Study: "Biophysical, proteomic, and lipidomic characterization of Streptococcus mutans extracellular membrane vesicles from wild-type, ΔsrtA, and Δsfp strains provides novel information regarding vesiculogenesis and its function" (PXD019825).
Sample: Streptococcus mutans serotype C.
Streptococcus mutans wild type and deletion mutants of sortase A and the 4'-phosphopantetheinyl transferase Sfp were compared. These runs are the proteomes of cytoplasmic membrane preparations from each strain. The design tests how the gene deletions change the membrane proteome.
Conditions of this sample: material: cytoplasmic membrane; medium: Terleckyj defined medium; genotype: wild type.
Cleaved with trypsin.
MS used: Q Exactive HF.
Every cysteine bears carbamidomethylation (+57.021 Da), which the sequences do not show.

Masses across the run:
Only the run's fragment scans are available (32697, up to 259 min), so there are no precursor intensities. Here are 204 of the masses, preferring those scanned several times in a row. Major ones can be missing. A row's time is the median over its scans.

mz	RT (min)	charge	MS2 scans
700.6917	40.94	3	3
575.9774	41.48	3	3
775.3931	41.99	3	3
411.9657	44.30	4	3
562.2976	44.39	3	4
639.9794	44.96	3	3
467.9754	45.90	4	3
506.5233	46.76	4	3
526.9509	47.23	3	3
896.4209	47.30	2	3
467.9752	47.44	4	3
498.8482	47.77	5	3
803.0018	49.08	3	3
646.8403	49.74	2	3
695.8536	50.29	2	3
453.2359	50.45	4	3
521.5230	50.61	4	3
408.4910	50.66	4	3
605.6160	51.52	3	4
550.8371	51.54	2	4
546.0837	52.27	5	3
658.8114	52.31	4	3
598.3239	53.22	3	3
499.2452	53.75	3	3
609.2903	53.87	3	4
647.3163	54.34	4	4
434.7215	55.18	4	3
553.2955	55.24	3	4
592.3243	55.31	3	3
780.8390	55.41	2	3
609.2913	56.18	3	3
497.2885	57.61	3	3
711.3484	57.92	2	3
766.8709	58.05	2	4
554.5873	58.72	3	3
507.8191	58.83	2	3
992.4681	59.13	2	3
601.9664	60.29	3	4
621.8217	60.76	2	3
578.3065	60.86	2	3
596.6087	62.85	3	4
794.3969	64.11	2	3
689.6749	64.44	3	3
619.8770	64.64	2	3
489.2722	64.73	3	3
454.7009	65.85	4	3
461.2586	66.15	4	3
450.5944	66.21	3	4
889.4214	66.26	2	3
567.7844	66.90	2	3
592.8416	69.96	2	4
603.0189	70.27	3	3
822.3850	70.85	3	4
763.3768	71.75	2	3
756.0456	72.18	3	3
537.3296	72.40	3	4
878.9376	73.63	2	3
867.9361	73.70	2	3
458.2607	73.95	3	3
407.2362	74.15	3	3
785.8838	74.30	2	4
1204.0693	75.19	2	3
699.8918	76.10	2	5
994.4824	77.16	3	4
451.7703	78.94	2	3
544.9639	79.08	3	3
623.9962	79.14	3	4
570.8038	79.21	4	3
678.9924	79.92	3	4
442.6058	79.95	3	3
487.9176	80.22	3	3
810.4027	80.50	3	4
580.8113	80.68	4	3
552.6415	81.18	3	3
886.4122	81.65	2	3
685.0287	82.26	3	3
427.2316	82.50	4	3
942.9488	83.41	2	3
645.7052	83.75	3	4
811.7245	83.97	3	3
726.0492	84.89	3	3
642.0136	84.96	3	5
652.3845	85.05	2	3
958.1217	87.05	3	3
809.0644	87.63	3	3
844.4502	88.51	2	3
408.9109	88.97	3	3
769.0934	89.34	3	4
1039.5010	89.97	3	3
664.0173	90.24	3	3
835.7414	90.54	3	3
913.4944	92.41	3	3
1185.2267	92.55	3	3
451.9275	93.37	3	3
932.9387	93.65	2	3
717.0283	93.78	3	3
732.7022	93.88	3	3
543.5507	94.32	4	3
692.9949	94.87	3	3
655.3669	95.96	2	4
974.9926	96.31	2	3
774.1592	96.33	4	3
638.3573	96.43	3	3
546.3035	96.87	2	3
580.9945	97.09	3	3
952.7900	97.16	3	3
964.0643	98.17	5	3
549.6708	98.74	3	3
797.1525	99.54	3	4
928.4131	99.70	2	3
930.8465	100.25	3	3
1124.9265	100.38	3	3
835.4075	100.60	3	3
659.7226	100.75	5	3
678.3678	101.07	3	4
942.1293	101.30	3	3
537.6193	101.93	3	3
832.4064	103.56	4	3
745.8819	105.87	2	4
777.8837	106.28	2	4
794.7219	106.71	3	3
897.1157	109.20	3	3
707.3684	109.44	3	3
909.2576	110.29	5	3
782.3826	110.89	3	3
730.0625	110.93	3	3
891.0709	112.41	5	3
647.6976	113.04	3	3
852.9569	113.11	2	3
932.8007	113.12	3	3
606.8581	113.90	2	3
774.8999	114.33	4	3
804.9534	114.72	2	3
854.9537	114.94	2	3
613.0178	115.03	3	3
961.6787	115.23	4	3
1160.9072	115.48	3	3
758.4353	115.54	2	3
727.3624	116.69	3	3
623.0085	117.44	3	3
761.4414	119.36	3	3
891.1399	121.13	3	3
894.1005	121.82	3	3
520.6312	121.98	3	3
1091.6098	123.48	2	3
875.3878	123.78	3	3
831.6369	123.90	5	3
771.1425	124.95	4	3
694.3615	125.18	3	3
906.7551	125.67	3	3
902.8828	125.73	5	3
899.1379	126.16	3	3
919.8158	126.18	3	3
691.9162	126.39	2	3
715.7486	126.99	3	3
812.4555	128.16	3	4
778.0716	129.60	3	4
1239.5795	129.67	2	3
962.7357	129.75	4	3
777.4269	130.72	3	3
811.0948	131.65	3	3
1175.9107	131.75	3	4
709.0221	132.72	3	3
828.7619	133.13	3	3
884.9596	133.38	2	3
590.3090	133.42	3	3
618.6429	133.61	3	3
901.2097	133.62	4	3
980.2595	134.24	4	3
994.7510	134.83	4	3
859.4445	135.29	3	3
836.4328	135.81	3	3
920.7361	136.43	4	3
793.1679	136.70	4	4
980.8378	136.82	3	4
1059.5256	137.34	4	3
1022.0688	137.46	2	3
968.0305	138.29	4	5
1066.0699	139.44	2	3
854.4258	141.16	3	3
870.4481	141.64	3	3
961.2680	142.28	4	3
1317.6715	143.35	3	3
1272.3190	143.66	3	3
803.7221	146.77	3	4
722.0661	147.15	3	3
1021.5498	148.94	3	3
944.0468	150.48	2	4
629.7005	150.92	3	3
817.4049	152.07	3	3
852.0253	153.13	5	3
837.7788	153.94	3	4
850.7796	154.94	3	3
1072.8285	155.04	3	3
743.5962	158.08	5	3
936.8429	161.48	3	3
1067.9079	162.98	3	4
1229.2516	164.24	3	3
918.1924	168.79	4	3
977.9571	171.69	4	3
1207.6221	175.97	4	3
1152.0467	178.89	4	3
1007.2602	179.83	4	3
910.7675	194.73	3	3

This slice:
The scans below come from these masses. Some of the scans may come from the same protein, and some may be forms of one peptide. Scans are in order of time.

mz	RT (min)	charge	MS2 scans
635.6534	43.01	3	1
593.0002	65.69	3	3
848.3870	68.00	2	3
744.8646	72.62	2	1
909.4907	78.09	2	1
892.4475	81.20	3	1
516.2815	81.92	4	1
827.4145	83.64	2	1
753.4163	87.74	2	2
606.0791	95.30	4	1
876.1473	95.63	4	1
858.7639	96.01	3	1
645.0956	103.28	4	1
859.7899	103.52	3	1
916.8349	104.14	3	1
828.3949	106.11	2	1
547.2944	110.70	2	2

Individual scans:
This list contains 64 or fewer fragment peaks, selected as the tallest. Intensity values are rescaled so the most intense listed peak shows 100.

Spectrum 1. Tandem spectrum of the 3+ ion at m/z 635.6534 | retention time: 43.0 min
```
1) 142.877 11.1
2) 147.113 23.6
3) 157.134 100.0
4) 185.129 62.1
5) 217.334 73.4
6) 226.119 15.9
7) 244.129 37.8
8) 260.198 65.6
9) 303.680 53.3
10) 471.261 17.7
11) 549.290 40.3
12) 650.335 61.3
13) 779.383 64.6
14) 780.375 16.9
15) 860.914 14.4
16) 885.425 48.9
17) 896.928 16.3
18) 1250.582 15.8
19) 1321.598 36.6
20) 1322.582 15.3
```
Proposed peptides:
1. IAGVDKADDLQETSSDIK	0.99
Protein: TcaA 4th domain-containing protein (SMU_502, Q8DVI6)
Explained peaks: 147.113 (y1); 260.198 (y2); 549.290 (y5); 650.335 (y6); 779.383 (y7); 1250.582 (y11); 1321.598 (y12); 860.914 (y16²⁺); 185.129 (b2); 885.425 (b9); 157.134 (a2); 244.129 (internal DK)

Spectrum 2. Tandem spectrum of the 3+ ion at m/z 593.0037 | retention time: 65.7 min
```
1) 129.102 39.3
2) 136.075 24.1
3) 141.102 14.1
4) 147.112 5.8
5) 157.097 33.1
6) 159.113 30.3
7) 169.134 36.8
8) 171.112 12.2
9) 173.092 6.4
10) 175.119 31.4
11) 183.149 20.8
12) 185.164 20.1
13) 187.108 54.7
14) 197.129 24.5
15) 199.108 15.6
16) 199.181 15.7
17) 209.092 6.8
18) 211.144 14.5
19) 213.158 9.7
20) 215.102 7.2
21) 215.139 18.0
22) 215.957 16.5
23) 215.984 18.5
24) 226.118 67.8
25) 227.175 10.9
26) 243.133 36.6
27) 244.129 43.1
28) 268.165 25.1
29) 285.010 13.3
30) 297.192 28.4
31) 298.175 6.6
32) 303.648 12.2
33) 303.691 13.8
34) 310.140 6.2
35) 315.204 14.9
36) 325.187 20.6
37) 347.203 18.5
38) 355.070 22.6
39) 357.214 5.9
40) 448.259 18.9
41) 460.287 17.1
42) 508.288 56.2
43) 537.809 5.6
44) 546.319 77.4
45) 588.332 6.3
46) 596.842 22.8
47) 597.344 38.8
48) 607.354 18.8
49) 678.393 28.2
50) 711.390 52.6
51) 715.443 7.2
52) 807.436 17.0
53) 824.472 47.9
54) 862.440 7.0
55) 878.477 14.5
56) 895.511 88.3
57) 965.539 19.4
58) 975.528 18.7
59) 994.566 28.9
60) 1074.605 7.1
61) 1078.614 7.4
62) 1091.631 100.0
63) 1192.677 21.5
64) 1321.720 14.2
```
Proposed peptides:
1. VGSVIETPVALNHLTAR	0.99
Protein: ABC transporter ATP-binding protein (IGS65_003065, A0AAX1K4Q4)
Explained peaks: 175.119 (y1); 347.203 (y3); 460.287 (y4); 597.344 (y5); 711.390 (y6); 824.472 (y7); 895.511 (y8); 448.259 (y8²⁺); 1091.631 (y10); 546.319 (y10²⁺); 1192.677 (y11); 596.842 (y11²⁺); 1321.720 (y12); 157.097 (b2); 244.129 (b3); 878.477 (y8-NH3); 1074.605 (y10-NH3); 537.809 (y10-NH3²⁺); 588.332 (y11-NH3²⁺); 226.118 (b3-H2O); 325.187 (b4-H2O); 129.102 (a2); 159.113 (internal SV-CO); 169.134 (internal PV-CO); 171.112 (internal VA); 173.092 (internal TA); 185.164 (internal VI-CO); 187.108 (internal SV); 197.129 (internal PV); 199.108 (internal TP); 213.158 (internal VI); 215.139 (internal LT); 243.133 (internal IE); 268.165 (internal PVA); 298.175 (internal TPV); 357.214 (internal GSVI)

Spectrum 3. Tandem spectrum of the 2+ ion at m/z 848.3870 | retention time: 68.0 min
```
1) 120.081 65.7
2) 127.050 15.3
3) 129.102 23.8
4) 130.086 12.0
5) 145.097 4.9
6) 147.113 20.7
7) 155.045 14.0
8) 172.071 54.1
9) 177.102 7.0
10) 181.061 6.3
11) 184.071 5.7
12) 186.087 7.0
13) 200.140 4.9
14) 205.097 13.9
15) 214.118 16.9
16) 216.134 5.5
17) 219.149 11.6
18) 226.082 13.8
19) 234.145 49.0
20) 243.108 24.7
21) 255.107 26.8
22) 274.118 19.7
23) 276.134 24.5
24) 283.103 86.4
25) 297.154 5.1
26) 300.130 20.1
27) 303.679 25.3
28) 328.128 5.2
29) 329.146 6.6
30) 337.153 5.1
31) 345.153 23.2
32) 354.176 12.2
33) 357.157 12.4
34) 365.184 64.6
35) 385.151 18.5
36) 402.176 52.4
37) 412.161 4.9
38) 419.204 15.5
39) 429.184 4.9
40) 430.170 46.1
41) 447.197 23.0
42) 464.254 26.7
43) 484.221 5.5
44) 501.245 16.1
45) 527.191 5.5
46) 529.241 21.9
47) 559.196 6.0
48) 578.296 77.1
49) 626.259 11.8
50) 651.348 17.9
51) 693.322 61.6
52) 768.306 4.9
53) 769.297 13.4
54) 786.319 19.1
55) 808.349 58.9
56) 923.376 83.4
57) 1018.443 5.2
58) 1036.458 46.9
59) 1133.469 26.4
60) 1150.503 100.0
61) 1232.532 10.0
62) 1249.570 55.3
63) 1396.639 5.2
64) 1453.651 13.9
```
Proposed peptides:
1. VYSYYNLDETCIR	0.35
2. anything else	0.65
Protein: Complement C3 (C3, Q2UVX4, Bos taurus), a common contaminant, if the peptide is right
Explained peaks: 1018.443 (b8)

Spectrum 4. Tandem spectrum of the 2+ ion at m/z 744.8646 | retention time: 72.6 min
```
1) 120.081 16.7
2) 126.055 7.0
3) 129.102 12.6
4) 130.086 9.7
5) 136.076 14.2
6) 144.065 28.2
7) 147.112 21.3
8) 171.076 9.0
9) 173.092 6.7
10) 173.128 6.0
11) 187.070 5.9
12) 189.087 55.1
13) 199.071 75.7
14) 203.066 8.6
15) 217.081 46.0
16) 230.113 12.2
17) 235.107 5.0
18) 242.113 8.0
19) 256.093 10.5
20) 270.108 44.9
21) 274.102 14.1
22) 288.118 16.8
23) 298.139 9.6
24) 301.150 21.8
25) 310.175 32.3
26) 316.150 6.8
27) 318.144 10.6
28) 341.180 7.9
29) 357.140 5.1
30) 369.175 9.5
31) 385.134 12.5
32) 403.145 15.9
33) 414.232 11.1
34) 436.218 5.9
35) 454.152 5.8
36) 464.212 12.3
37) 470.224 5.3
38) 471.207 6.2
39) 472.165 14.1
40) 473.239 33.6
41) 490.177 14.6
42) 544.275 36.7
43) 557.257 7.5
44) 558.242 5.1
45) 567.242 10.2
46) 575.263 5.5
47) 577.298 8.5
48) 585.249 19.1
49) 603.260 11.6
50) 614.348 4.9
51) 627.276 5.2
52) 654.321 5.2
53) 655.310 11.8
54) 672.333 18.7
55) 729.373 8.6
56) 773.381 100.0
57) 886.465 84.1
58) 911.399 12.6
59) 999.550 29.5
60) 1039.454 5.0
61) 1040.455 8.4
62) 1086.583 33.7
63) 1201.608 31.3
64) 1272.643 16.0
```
Proposed peptides:
1. DTADSLITQAYYK	0.99
Protein: TcaA 4th domain-containing protein (SMU_502, Q8DVI6)
Explained peaks: 147.112 (y1); 310.175 (y2); 473.239 (y3); 544.275 (y4); 672.333 (y5); 773.381 (y6); 886.465 (y7); 999.550 (y8); 1086.583 (y9); 1201.608 (y10); 1272.643 (y11); 217.081 (b2); 288.118 (b3); 403.145 (b4); 490.177 (b5); 603.260 (b6); 129.102 (y1-H2O); 130.086 (y1-NH3); 655.310 (y5-NH3); 199.071 (b2-H2O); 270.108 (b3-H2O); 385.134 (b4-H2O); 472.165 (b5-H2O); 585.249 (b6-H2O); 189.087 (a2); 575.263 (a6); 173.092 (internal TA); 187.070 (internal AD); 203.066 (internal DS); 230.113 (internal TQ); 235.107 (internal AY); 256.093 (internal ADS-H2O); 274.102 (internal ADS); 298.139 (internal DSL-H2O); 301.150 (internal TQA); 316.150 (internal DSL); 414.232 (internal ITQA); 464.212 (internal TQAY); 136.076 (imm. Y)

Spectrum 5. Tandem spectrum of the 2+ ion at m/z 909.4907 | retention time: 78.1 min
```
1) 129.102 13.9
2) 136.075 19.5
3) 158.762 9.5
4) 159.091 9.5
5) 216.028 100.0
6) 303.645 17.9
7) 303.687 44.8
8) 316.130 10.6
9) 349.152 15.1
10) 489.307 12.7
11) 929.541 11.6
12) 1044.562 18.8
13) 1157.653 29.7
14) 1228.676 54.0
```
Proposed peptides:
1. YGQQLALDNVNLTIQK	0.90
Protein: ABC transporter ATP-binding protein (IGS65_003065, A0AAX1K4Q4)
Explained peaks: 489.307 (y4); 929.541 (y8); 1044.562 (y9); 1157.653 (y10); 1228.676 (y11); 349.152 (b3); 129.102 (y1-H2O); 136.075 (imm. Y)

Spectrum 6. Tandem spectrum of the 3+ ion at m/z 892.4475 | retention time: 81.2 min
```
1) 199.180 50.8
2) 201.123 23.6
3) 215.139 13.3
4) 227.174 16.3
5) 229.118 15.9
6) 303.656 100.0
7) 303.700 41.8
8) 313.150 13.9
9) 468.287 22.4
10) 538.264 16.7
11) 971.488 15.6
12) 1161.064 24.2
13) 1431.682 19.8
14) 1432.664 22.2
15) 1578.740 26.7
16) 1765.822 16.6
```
Proposed peptides:
1. LIQPSQ(+0.98)GSVSVFGSSTQSEWTHALK	0.45
2. LIQPSQGSVSVFGSSTQ(+0.98)SEWTHALK	0.25
3. LIQ(+0.98)PSQGSVSVFGSSTQSEWTHALK	0.15
4. LIQPSQGSVSVFGSSTQSEWTHALK isolated at M+1	0.05
Protein: ABC transporter ATP-binding protein (IGS65_003065, A0AAX1K4Q4)
Explained peaks for the first candidate: 468.287 (y4); 971.488 (y8); 1431.682 (y13); 1578.740 (y14); 1161.064 (y22²⁺); 227.174 (b2); 199.180 (a2); 313.150 (internal QPS)

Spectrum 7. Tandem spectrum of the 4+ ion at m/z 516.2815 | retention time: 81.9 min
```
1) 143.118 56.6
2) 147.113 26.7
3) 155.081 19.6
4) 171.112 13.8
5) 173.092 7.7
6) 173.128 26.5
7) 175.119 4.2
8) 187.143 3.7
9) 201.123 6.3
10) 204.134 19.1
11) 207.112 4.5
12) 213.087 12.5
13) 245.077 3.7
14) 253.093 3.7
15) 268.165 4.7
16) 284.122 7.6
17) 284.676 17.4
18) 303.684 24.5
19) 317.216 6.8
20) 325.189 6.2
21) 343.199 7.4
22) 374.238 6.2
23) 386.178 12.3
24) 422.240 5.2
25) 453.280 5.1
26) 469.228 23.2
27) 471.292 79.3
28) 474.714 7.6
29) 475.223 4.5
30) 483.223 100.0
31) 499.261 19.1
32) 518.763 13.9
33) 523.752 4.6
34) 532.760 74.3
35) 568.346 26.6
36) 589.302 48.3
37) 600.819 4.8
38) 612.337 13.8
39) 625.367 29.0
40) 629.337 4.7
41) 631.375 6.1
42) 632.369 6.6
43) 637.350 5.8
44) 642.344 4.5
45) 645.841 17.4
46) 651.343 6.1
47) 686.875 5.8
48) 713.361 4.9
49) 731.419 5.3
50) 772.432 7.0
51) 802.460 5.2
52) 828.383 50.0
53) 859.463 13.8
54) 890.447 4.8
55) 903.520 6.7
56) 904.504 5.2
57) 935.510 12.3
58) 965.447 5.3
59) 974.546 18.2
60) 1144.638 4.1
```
Proposed peptides:
1. QRDEALDHVLLFGPPGLGK	0.99
Protein: Holliday junction branch migration complex subunit RuvB (ruvB, Q8DWI4)
Explained peaks: 147.113 (y1); 204.134 (y2); 317.216 (y3); 374.238 (y4); 471.292 (y5); 568.346 (y6); 284.676 (y6²⁺); 625.367 (y7); 772.432 (y8); 713.361 (b6); 828.383 (b7); 965.447 (b8); 483.223 (b8²⁺); 532.760 (b9²⁺); 589.302 (b10²⁺); 645.841 (b11²⁺); 474.714 (b8-NH3²⁺); 523.752 (b9-H2O²⁺); 143.118 (internal GL-CO); 155.081 (internal GP); 171.112 (internal GL); 245.077 (internal DE); 253.093 (internal DH); 268.165 (internal PGL); 325.189 (internal PGLG); 422.240 (internal PPGLG)

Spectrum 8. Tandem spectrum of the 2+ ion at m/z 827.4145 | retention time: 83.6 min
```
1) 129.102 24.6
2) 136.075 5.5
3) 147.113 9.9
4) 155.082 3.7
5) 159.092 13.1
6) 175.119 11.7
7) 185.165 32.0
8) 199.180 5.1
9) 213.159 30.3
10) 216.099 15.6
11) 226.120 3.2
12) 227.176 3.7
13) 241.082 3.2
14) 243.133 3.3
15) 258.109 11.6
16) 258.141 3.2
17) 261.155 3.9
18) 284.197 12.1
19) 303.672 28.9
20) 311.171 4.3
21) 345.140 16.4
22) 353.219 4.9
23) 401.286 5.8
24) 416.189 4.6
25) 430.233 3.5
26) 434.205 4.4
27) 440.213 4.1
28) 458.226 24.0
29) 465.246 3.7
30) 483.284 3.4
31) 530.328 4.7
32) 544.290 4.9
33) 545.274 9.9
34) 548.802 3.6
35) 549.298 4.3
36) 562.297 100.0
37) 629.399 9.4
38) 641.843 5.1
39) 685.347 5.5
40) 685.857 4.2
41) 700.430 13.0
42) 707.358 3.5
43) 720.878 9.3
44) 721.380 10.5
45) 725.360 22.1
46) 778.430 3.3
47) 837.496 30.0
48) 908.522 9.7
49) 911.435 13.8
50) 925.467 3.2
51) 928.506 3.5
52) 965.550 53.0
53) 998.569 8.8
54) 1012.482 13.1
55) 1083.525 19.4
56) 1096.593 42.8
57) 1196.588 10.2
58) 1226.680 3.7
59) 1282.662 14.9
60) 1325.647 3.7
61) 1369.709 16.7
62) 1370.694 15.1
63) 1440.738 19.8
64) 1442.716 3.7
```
Proposed peptides:
1. LSQEIATWYPGFNK	0.99
Protein: Glucosyltransferase (IGS65_003965, A0AAX1K4N3)
Explained peaks: 147.113 (y1); 261.155 (y2); 465.246 (y4); 562.297 (y5); 725.360 (y6); 911.435 (y7); 1012.482 (y8); 1083.525 (y9); 1196.588 (y10); 1325.647 (y11); 458.226 (b4); 129.102 (y1-H2O); 545.274 (y5-NH3); 311.171 (b3-H2O); 440.213 (b4-H2O); 345.140 (internal SQE); 416.189 (internal PGFN); 136.075 (imm. Y); 159.092 (imm. W)
Probable co-eluting peptide: VIASWMGAHAVELLR, 2+, precursor 826.95. Ions: 175.119 (y1); 213.159 (b2); 284.197 (b3); 401.286 (y3); 530.328 (y4); 629.399 (y5); 700.430 (y6); 837.496 (y7); 965.550 (y9); 1096.593 (y10); 1282.662 (y11); 1369.709 (y12); 1440.738 (y13)

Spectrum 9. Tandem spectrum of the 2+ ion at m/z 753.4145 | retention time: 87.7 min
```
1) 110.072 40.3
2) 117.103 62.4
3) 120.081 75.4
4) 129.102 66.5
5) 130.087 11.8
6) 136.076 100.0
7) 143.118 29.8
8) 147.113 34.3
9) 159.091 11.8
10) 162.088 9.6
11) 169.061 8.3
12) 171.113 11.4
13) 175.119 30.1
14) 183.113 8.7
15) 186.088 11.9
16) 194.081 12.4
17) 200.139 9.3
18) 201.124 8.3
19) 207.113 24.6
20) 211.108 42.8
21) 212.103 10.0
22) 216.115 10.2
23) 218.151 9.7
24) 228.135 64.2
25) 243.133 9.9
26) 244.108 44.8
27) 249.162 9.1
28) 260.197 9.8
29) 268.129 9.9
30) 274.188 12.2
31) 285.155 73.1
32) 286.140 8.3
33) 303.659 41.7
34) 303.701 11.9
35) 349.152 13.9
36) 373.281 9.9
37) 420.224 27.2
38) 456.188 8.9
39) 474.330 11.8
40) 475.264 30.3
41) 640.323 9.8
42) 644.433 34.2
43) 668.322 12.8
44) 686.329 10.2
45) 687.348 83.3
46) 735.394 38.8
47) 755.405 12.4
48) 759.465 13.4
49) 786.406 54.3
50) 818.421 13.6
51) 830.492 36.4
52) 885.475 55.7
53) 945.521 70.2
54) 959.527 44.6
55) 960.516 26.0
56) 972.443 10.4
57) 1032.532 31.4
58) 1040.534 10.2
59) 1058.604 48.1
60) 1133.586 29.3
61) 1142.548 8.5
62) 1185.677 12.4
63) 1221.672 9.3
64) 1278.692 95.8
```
Proposed peptides:
1. VQGYIDADGLTLLK	0.99
Protein: Orotate phosphoribosyltransferase (pyrE, Q8DTV2)
Explained peaks: 147.113 (y1); 260.197 (y2); 373.281 (y3); 474.330 (y4); 644.433 (y6); 759.465 (y7); 830.492 (y8); 945.521 (y9); 1058.604 (y10); 1221.672 (y11); 1278.692 (y12); 228.135 (b2); 285.155 (b3); 129.102 (y1-H2O); 130.087 (y1-NH3); 211.108 (b2-NH3); 268.129 (b3-NH3); 200.139 (a2); 286.140 (internal DGL); 349.152 (internal QGY); 136.076 (imm. Y)

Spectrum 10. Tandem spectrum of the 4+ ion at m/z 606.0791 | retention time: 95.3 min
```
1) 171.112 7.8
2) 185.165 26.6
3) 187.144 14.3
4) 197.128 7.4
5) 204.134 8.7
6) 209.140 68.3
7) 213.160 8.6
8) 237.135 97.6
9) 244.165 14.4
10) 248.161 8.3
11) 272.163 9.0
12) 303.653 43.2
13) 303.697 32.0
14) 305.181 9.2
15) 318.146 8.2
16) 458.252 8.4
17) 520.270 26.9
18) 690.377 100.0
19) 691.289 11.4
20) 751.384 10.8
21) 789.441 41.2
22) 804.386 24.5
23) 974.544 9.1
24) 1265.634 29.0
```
Proposed peptides:
1. HVPNADKVIDESLTLVGLTNTGK	0.90
Protein: ABC transporter ATP-binding protein (IGS65_003065, A0AAX1K4Q4)
Explained peaks: 204.134 (y2); 305.181 (y3); 520.270 (y5); 690.377 (y7); 789.441 (y8); 237.135 (b2); 974.544 (b9); 751.384 (b14-H2O²⁺); 209.140 (a2); 171.112 (internal GL); 185.165 (internal VI-CO); 197.128 (internal VP); 213.160 (internal VI)

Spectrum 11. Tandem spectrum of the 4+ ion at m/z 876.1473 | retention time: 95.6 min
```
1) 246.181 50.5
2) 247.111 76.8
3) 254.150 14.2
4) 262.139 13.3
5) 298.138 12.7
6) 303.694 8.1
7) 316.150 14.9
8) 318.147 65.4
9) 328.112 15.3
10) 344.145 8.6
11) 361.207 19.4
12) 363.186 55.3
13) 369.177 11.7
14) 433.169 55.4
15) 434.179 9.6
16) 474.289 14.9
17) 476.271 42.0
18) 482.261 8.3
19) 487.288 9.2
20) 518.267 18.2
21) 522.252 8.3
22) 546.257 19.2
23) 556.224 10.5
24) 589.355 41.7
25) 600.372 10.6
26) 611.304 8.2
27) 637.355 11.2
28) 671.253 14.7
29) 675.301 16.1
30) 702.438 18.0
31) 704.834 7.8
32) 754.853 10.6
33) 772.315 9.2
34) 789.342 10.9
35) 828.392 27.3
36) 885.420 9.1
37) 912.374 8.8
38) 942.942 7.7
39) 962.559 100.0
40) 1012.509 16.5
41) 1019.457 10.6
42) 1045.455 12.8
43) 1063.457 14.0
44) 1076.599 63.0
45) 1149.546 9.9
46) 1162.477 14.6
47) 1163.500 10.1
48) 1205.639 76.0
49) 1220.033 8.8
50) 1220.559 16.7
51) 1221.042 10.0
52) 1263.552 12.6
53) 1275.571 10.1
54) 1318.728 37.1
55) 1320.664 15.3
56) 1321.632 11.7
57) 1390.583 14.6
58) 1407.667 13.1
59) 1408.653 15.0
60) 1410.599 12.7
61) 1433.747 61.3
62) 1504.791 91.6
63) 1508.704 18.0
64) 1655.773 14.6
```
Proposed peptides:
1. LDSYASSHTTPDDLDDIFTSGNHNNFYLDVK	0.90
Protein: TcaA 4th domain-containing protein (SMU_502, Q8DVI6)
Explained peaks: 246.181 (y2); 361.207 (y3); 474.289 (y4); 637.355 (y5); 1012.509 (y8); 1149.546 (y9); 1407.667 (y12); 1508.704 (y13); 754.853 (y13²⁺); 1655.773 (y14); 828.392 (y14²⁺); 316.150 (b3); 1063.457 (b10); 1390.583 (b13); 298.138 (b3-H2O); 1045.455 (b10-H2O)

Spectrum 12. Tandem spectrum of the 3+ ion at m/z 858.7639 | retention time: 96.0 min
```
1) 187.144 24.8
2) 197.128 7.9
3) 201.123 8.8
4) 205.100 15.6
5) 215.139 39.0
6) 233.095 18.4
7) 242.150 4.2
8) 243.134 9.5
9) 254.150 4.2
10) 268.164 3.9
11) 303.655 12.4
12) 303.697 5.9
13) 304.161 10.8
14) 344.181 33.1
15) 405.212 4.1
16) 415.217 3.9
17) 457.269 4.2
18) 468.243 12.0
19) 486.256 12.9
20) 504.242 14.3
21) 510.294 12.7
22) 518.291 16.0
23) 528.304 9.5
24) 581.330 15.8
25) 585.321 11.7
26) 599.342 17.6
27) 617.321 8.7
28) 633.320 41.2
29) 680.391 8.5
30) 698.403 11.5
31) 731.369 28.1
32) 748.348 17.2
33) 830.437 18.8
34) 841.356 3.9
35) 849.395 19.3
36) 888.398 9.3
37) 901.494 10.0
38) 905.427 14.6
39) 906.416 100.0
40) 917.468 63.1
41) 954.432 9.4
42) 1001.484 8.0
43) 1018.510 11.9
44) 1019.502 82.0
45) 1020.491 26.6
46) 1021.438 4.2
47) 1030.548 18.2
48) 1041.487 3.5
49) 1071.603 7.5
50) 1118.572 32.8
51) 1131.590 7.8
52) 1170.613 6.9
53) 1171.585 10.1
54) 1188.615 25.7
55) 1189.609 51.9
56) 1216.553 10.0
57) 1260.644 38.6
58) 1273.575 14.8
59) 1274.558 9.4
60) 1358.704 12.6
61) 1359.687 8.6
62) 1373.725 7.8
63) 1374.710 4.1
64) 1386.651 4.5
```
Proposed peptides:
1. TMIEMYHGGPVGLGTLSVNIAEER	0.99
Protein: Holliday junction branch migration complex subunit RuvB (ruvB, Q8DWI4)
Explained peaks: 304.161 (y2); 504.242 (y4); 617.321 (y5); 731.369 (y6); 830.437 (y7); 917.468 (y8); 1030.548 (y9); 1131.590 (y10); 1188.615 (y11); 1358.704 (y13); 1171.585 (y22²⁺); 233.095 (b2); 1216.553 (b11); 1273.575 (b12); 1386.651 (b13); 1170.613 (y11-H2O); 205.100 (a2); 254.150 (internal GPV)

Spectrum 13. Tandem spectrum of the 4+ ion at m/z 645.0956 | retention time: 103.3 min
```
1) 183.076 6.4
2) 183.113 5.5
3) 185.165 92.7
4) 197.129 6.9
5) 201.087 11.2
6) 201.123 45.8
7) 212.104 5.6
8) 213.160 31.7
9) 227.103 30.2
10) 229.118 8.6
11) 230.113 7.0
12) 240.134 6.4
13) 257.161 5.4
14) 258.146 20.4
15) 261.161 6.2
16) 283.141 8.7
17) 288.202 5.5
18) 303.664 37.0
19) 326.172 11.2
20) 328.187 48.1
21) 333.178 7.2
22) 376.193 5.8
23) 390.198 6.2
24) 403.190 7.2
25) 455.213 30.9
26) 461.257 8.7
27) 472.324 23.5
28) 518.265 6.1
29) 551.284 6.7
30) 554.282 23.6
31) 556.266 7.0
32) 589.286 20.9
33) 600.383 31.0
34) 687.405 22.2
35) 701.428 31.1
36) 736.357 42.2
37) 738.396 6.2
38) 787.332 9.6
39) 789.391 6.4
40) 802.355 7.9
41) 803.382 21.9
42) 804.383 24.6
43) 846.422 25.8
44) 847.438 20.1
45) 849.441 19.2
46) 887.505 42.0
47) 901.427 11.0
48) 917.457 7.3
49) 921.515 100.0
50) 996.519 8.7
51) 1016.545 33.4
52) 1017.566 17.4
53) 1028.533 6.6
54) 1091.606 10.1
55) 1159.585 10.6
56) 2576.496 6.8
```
Proposed peptides:
1. EAFPEVEVIAGTATAGIPHGAIIADK	0.90
Protein: Orotate phosphoribosyltransferase (pyrE, Q8DTV2)
Explained peaks: 333.178 (y3); 687.405 (y7); 921.515 (y9); 461.257 (y9²⁺); 1091.606 (y11); 201.087 (b2); 802.355 (b7); 901.427 (b8); 1017.566 (y10-NH3); 738.396 (y16-NH3²⁺); 183.076 (b2-H2O); 996.519 (b9-H2O); 212.104 (internal AGT-H2O); 230.113 (internal AGT); 326.172 (internal PEV); 328.187 (internal VEV); 455.213 (internal PEVE); 554.282 (internal PEVEV)

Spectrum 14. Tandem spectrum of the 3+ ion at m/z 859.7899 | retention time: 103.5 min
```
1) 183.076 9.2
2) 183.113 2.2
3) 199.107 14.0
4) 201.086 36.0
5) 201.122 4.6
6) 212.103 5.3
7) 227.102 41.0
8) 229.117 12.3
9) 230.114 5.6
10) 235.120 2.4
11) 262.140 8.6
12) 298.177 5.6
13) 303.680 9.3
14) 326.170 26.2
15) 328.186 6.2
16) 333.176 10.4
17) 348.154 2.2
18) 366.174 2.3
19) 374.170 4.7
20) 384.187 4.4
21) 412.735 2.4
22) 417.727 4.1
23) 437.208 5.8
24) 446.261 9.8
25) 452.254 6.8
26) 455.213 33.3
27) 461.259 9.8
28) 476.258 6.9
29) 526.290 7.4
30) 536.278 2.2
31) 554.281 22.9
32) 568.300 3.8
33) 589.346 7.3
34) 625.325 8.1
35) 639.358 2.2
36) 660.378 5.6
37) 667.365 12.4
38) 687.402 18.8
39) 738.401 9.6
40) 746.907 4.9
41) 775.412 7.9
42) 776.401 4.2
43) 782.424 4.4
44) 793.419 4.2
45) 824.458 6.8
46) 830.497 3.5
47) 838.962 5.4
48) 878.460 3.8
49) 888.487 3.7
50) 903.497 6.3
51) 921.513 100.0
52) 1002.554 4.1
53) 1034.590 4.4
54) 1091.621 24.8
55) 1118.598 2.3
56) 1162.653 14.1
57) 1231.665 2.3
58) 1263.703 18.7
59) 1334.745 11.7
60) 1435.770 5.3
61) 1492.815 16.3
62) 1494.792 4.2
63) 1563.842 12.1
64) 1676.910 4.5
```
The same neutral mass as scan 13, in a different charge state and at about the same time. Shared peaks include scan 13's b2, y3, y7, y9, y9²⁺ and y11.
Proposed peptides:
1. EAFPEVEVIAGTATAGIPHGAIIADK	0.99
Protein: Orotate phosphoribosyltransferase (pyrE, Q8DTV2)
Explained peaks: 262.140 (y2); 333.176 (y3); 446.261 (y4); 687.402 (y7); 824.458 (y8); 412.735 (y8²⁺); 921.513 (y9); 461.259 (y9²⁺); 1034.590 (y10); 1091.621 (y11); 1162.653 (y12); 1263.703 (y13); 1334.745 (y14); 1435.770 (y15); 1492.815 (y16); 746.907 (y16²⁺); 1563.842 (y17); 782.424 (y17²⁺); 1676.910 (y18); 838.962 (y18²⁺); 888.487 (y19²⁺); 1002.554 (y21²⁺); 201.086 (b2); 348.154 (b3); 903.497 (y9-H2O); 452.254 (y9-H2O²⁺); 738.401 (y16-NH3²⁺); 183.076 (b2-H2O); 199.107 (internal PE-CO); 201.122 (internal EV-CO); 212.103 (internal AGT-H2O); 227.102 (internal PE); 229.117 (internal EV); 230.114 (internal AGT); 235.120 (internal PH); 326.170 (internal PEV); 328.186 (internal VEV); 374.170 (internal FPE); 455.213 (internal PEVE); 476.258 (internal PHGAI); 554.281 (internal PEVEV); 589.346 (internal PHGAII); 667.365 (internal PEVEVI)

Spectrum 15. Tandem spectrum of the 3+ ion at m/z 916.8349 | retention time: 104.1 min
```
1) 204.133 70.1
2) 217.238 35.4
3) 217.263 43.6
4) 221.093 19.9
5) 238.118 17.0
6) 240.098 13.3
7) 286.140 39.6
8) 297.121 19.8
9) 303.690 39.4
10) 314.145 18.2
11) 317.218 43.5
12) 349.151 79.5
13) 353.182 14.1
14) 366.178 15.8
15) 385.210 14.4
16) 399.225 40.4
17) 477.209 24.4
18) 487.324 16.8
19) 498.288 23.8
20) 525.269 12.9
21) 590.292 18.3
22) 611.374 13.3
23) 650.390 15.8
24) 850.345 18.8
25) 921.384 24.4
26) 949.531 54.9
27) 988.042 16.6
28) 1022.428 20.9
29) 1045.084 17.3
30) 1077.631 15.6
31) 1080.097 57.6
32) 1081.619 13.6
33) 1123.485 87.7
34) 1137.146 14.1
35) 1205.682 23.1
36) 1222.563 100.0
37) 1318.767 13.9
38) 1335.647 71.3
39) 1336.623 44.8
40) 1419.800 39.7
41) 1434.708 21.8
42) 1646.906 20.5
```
Proposed peptides:
1. YGQQLALDNVNLTIQKGEIYGLIGK	0.99
Protein: ABC transporter ATP-binding protein (IGS65_003065, A0AAX1K4Q4)
Explained peaks: 204.133 (y2); 317.218 (y3); 487.324 (y5); 650.390 (y6); 949.531 (y9); 1077.631 (y10); 1205.682 (y11); 1318.767 (y12); 1419.800 (y13); 988.042 (y18²⁺); 1080.097 (y20²⁺); 221.093 (b2); 349.151 (b3); 477.209 (b4); 590.292 (b5); 314.145 (internal GQQ)

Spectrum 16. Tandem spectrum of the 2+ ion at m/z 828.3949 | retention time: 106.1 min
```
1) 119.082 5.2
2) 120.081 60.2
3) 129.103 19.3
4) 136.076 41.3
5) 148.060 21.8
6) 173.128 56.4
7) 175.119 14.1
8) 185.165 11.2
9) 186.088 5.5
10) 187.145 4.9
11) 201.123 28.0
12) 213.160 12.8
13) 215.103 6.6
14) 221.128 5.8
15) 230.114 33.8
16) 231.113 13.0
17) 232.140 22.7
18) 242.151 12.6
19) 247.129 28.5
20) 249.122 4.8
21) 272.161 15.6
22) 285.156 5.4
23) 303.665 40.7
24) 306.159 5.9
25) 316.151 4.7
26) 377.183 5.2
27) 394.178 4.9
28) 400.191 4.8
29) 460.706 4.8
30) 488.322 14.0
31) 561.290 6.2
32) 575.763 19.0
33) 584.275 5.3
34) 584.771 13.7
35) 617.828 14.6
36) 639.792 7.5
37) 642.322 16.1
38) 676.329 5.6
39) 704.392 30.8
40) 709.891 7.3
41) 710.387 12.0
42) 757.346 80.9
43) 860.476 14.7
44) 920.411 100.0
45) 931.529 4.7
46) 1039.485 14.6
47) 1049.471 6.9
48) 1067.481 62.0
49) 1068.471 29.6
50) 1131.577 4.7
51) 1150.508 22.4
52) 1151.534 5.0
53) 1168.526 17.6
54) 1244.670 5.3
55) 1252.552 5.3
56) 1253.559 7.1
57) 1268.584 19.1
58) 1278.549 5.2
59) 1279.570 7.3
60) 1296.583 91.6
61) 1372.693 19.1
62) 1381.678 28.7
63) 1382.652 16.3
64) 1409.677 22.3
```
Proposed peptides:
1. RQDLEDYFTQIVE	0.90
Protein: ABC transporter ATP-binding protein (IGS65_003065, A0AAX1K4Q4)
Explained peaks: 148.060 (y1); 247.129 (y2); 400.191 (b3); 642.322 (b5); 757.346 (b6); 920.411 (b7); 460.706 (b7²⁺); 1067.481 (b8); 1168.526 (b9); 584.771 (b9²⁺); 1296.583 (b10); 1409.677 (b11); 1049.471 (b8-H2O); 1150.508 (b9-H2O); 575.763 (b9-H2O²⁺); 1279.570 (b10-NH3); 639.792 (b10-H2O²⁺); 1039.485 (a8); 1268.584 (a10); 1381.678 (a11); 185.165 (internal IV-CO); 213.160 (internal IV); 221.128 (internal FT-CO); 230.114 (internal TQ); 231.113 (internal FT-H2O); 242.151 (internal QI); 249.122 (internal FT); 377.183 (internal FTQ); 120.081 (imm. F); 136.076 (imm. Y)

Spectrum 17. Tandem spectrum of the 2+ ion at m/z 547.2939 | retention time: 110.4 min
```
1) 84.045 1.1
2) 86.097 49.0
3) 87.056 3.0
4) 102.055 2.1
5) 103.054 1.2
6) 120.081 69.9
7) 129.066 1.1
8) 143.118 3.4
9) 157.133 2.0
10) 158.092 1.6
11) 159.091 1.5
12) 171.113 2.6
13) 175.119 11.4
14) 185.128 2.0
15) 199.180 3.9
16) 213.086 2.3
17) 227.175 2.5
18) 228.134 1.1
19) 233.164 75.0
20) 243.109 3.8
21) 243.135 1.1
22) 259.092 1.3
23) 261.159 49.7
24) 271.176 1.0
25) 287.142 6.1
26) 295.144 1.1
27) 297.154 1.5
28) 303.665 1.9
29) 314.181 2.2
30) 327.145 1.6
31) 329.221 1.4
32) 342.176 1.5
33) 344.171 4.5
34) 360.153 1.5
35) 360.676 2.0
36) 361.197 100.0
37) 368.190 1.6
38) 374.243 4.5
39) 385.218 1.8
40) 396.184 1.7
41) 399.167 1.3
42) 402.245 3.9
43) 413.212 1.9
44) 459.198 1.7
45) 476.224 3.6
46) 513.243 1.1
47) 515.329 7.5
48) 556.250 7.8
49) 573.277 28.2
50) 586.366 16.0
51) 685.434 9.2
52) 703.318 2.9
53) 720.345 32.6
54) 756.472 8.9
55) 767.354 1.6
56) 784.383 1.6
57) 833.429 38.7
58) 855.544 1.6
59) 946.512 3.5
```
Proposed peptides:
1. FLIFPDWR	0.99
Protein: TcaA 4th domain-containing protein (SMU_502, Q8DVI6)
Explained peaks: 175.119 (y1); 361.197 (y2); 476.224 (y3); 573.277 (y4); 287.142 (y4²⁺); 720.345 (y5); 360.676 (y5²⁺); 833.429 (y6); 946.512 (y7); 261.159 (b2); 374.243 (b3); 158.092 (y1-NH3); 344.171 (y2-NH3); 459.198 (y3-NH3); 556.250 (y4-NH3); 703.318 (y5-NH3); 233.164 (a2); 199.180 (internal LI-CO); 213.086 (internal PD); 227.175 (internal LI); 360.153 (internal FPD); 399.167 (internal PDW); 86.097 (imm. L/I); 120.081 (imm. F); 159.091 (imm. W)
Probable co-eluting peptide: AGNVALEEVAVALNIR, 3+, precursor 546.98. Ions: 129.066 (b2); 243.109 (b3); 342.176 (b4); 402.245 (y3); 413.212 (b5); 515.329 (y4); 586.366 (y5); 685.434 (y6); 756.472 (y7); 784.383 (b8); 855.544 (y8)

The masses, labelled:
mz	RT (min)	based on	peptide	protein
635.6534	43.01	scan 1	IAGVDKADDLQETSSDIK	TcaA 4th domain-containing protein (Q8DVI6)
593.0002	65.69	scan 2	VGSVIETPVALNHLTAR	ABC transporter ATP-binding protein (A0AAX1K4Q4)
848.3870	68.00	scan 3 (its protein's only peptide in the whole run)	VYSYYNLDETCIR (only a guess)	C3 of Bos taurus, a contaminant, if the peptide is right (rests on one peptide)
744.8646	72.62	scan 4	DTADSLITQAYYK	TcaA 4th domain-containing protein (Q8DVI6)
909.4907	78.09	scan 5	YGQQLALDNVNLTIQK	ABC transporter ATP-binding protein (A0AAX1K4Q4)
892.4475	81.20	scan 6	LIQPSQ(+0.98)GSVSVFGSSTQSEWTHALK (uncertain)	ABC transporter ATP-binding protein (A0AAX1K4Q4)
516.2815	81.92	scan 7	QRDEALDHVLLFGPPGLGK	ruvB
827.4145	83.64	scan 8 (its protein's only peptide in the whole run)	LSQEIATWYPGFNK	Glucosyltransferase (A0AAX1K4N3) (rests on one peptide)
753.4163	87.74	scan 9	VQGYIDADGLTLLK	pyrE
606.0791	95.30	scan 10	HVPNADKVIDESLTLVGLTNTGK	ABC transporter ATP-binding protein (A0AAX1K4Q4)
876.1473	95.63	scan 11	LDSYASSHTTPDDLDDIFTSGNHNNFYLDVK	TcaA 4th domain-containing protein (Q8DVI6)
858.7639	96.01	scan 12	TMIEMYHGGPVGLGTLSVNIAEER	ruvB
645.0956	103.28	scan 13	EAFPEVEVIAGTATAGIPHGAIIADK	pyrE
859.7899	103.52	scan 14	EAFPEVEVIAGTATAGIPHGAIIADK	pyrE
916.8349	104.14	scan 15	YGQQLALDNVNLTIQKGEIYGLIGK	ABC transporter ATP-binding protein (A0AAX1K4Q4)
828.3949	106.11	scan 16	RQDLEDYFTQIVE	ABC transporter ATP-binding protein (A0AAX1K4Q4)
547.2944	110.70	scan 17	FLIFPDWR	TcaA 4th domain-containing protein (Q8DVI6)

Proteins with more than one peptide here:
- Scans 1, 4, 11 and 17: 4 peptides of TcaA 4th domain-containing protein (SMU_502, Q8DVI6). These scans cover residues 40-57, 245-252 and 412-455 of its 566 residues.
- Scans 2, 5, 6, 10, 15 and 16: 6 peptides of ABC transporter ATP-binding protein (IGS65_003065, A0AAX1K4Q4). These scans cover residues 14-38, 53-77, 79-95, 106-128 and 290-302 of its 302 residues.
- Scans 7 and 12: 2 peptides of Holliday junction branch migration complex subunit RuvB (ruvB, Q8DWI4). These scans cover residues 60-78 and 281-304 of its 344 residues.
- Scans 9, 13 and 14: 2 peptides of Orotate phosphoribosyltransferase (pyrE, Q8DTV2). These scans cover residues 62-87 and 185-198 of its 209 residues.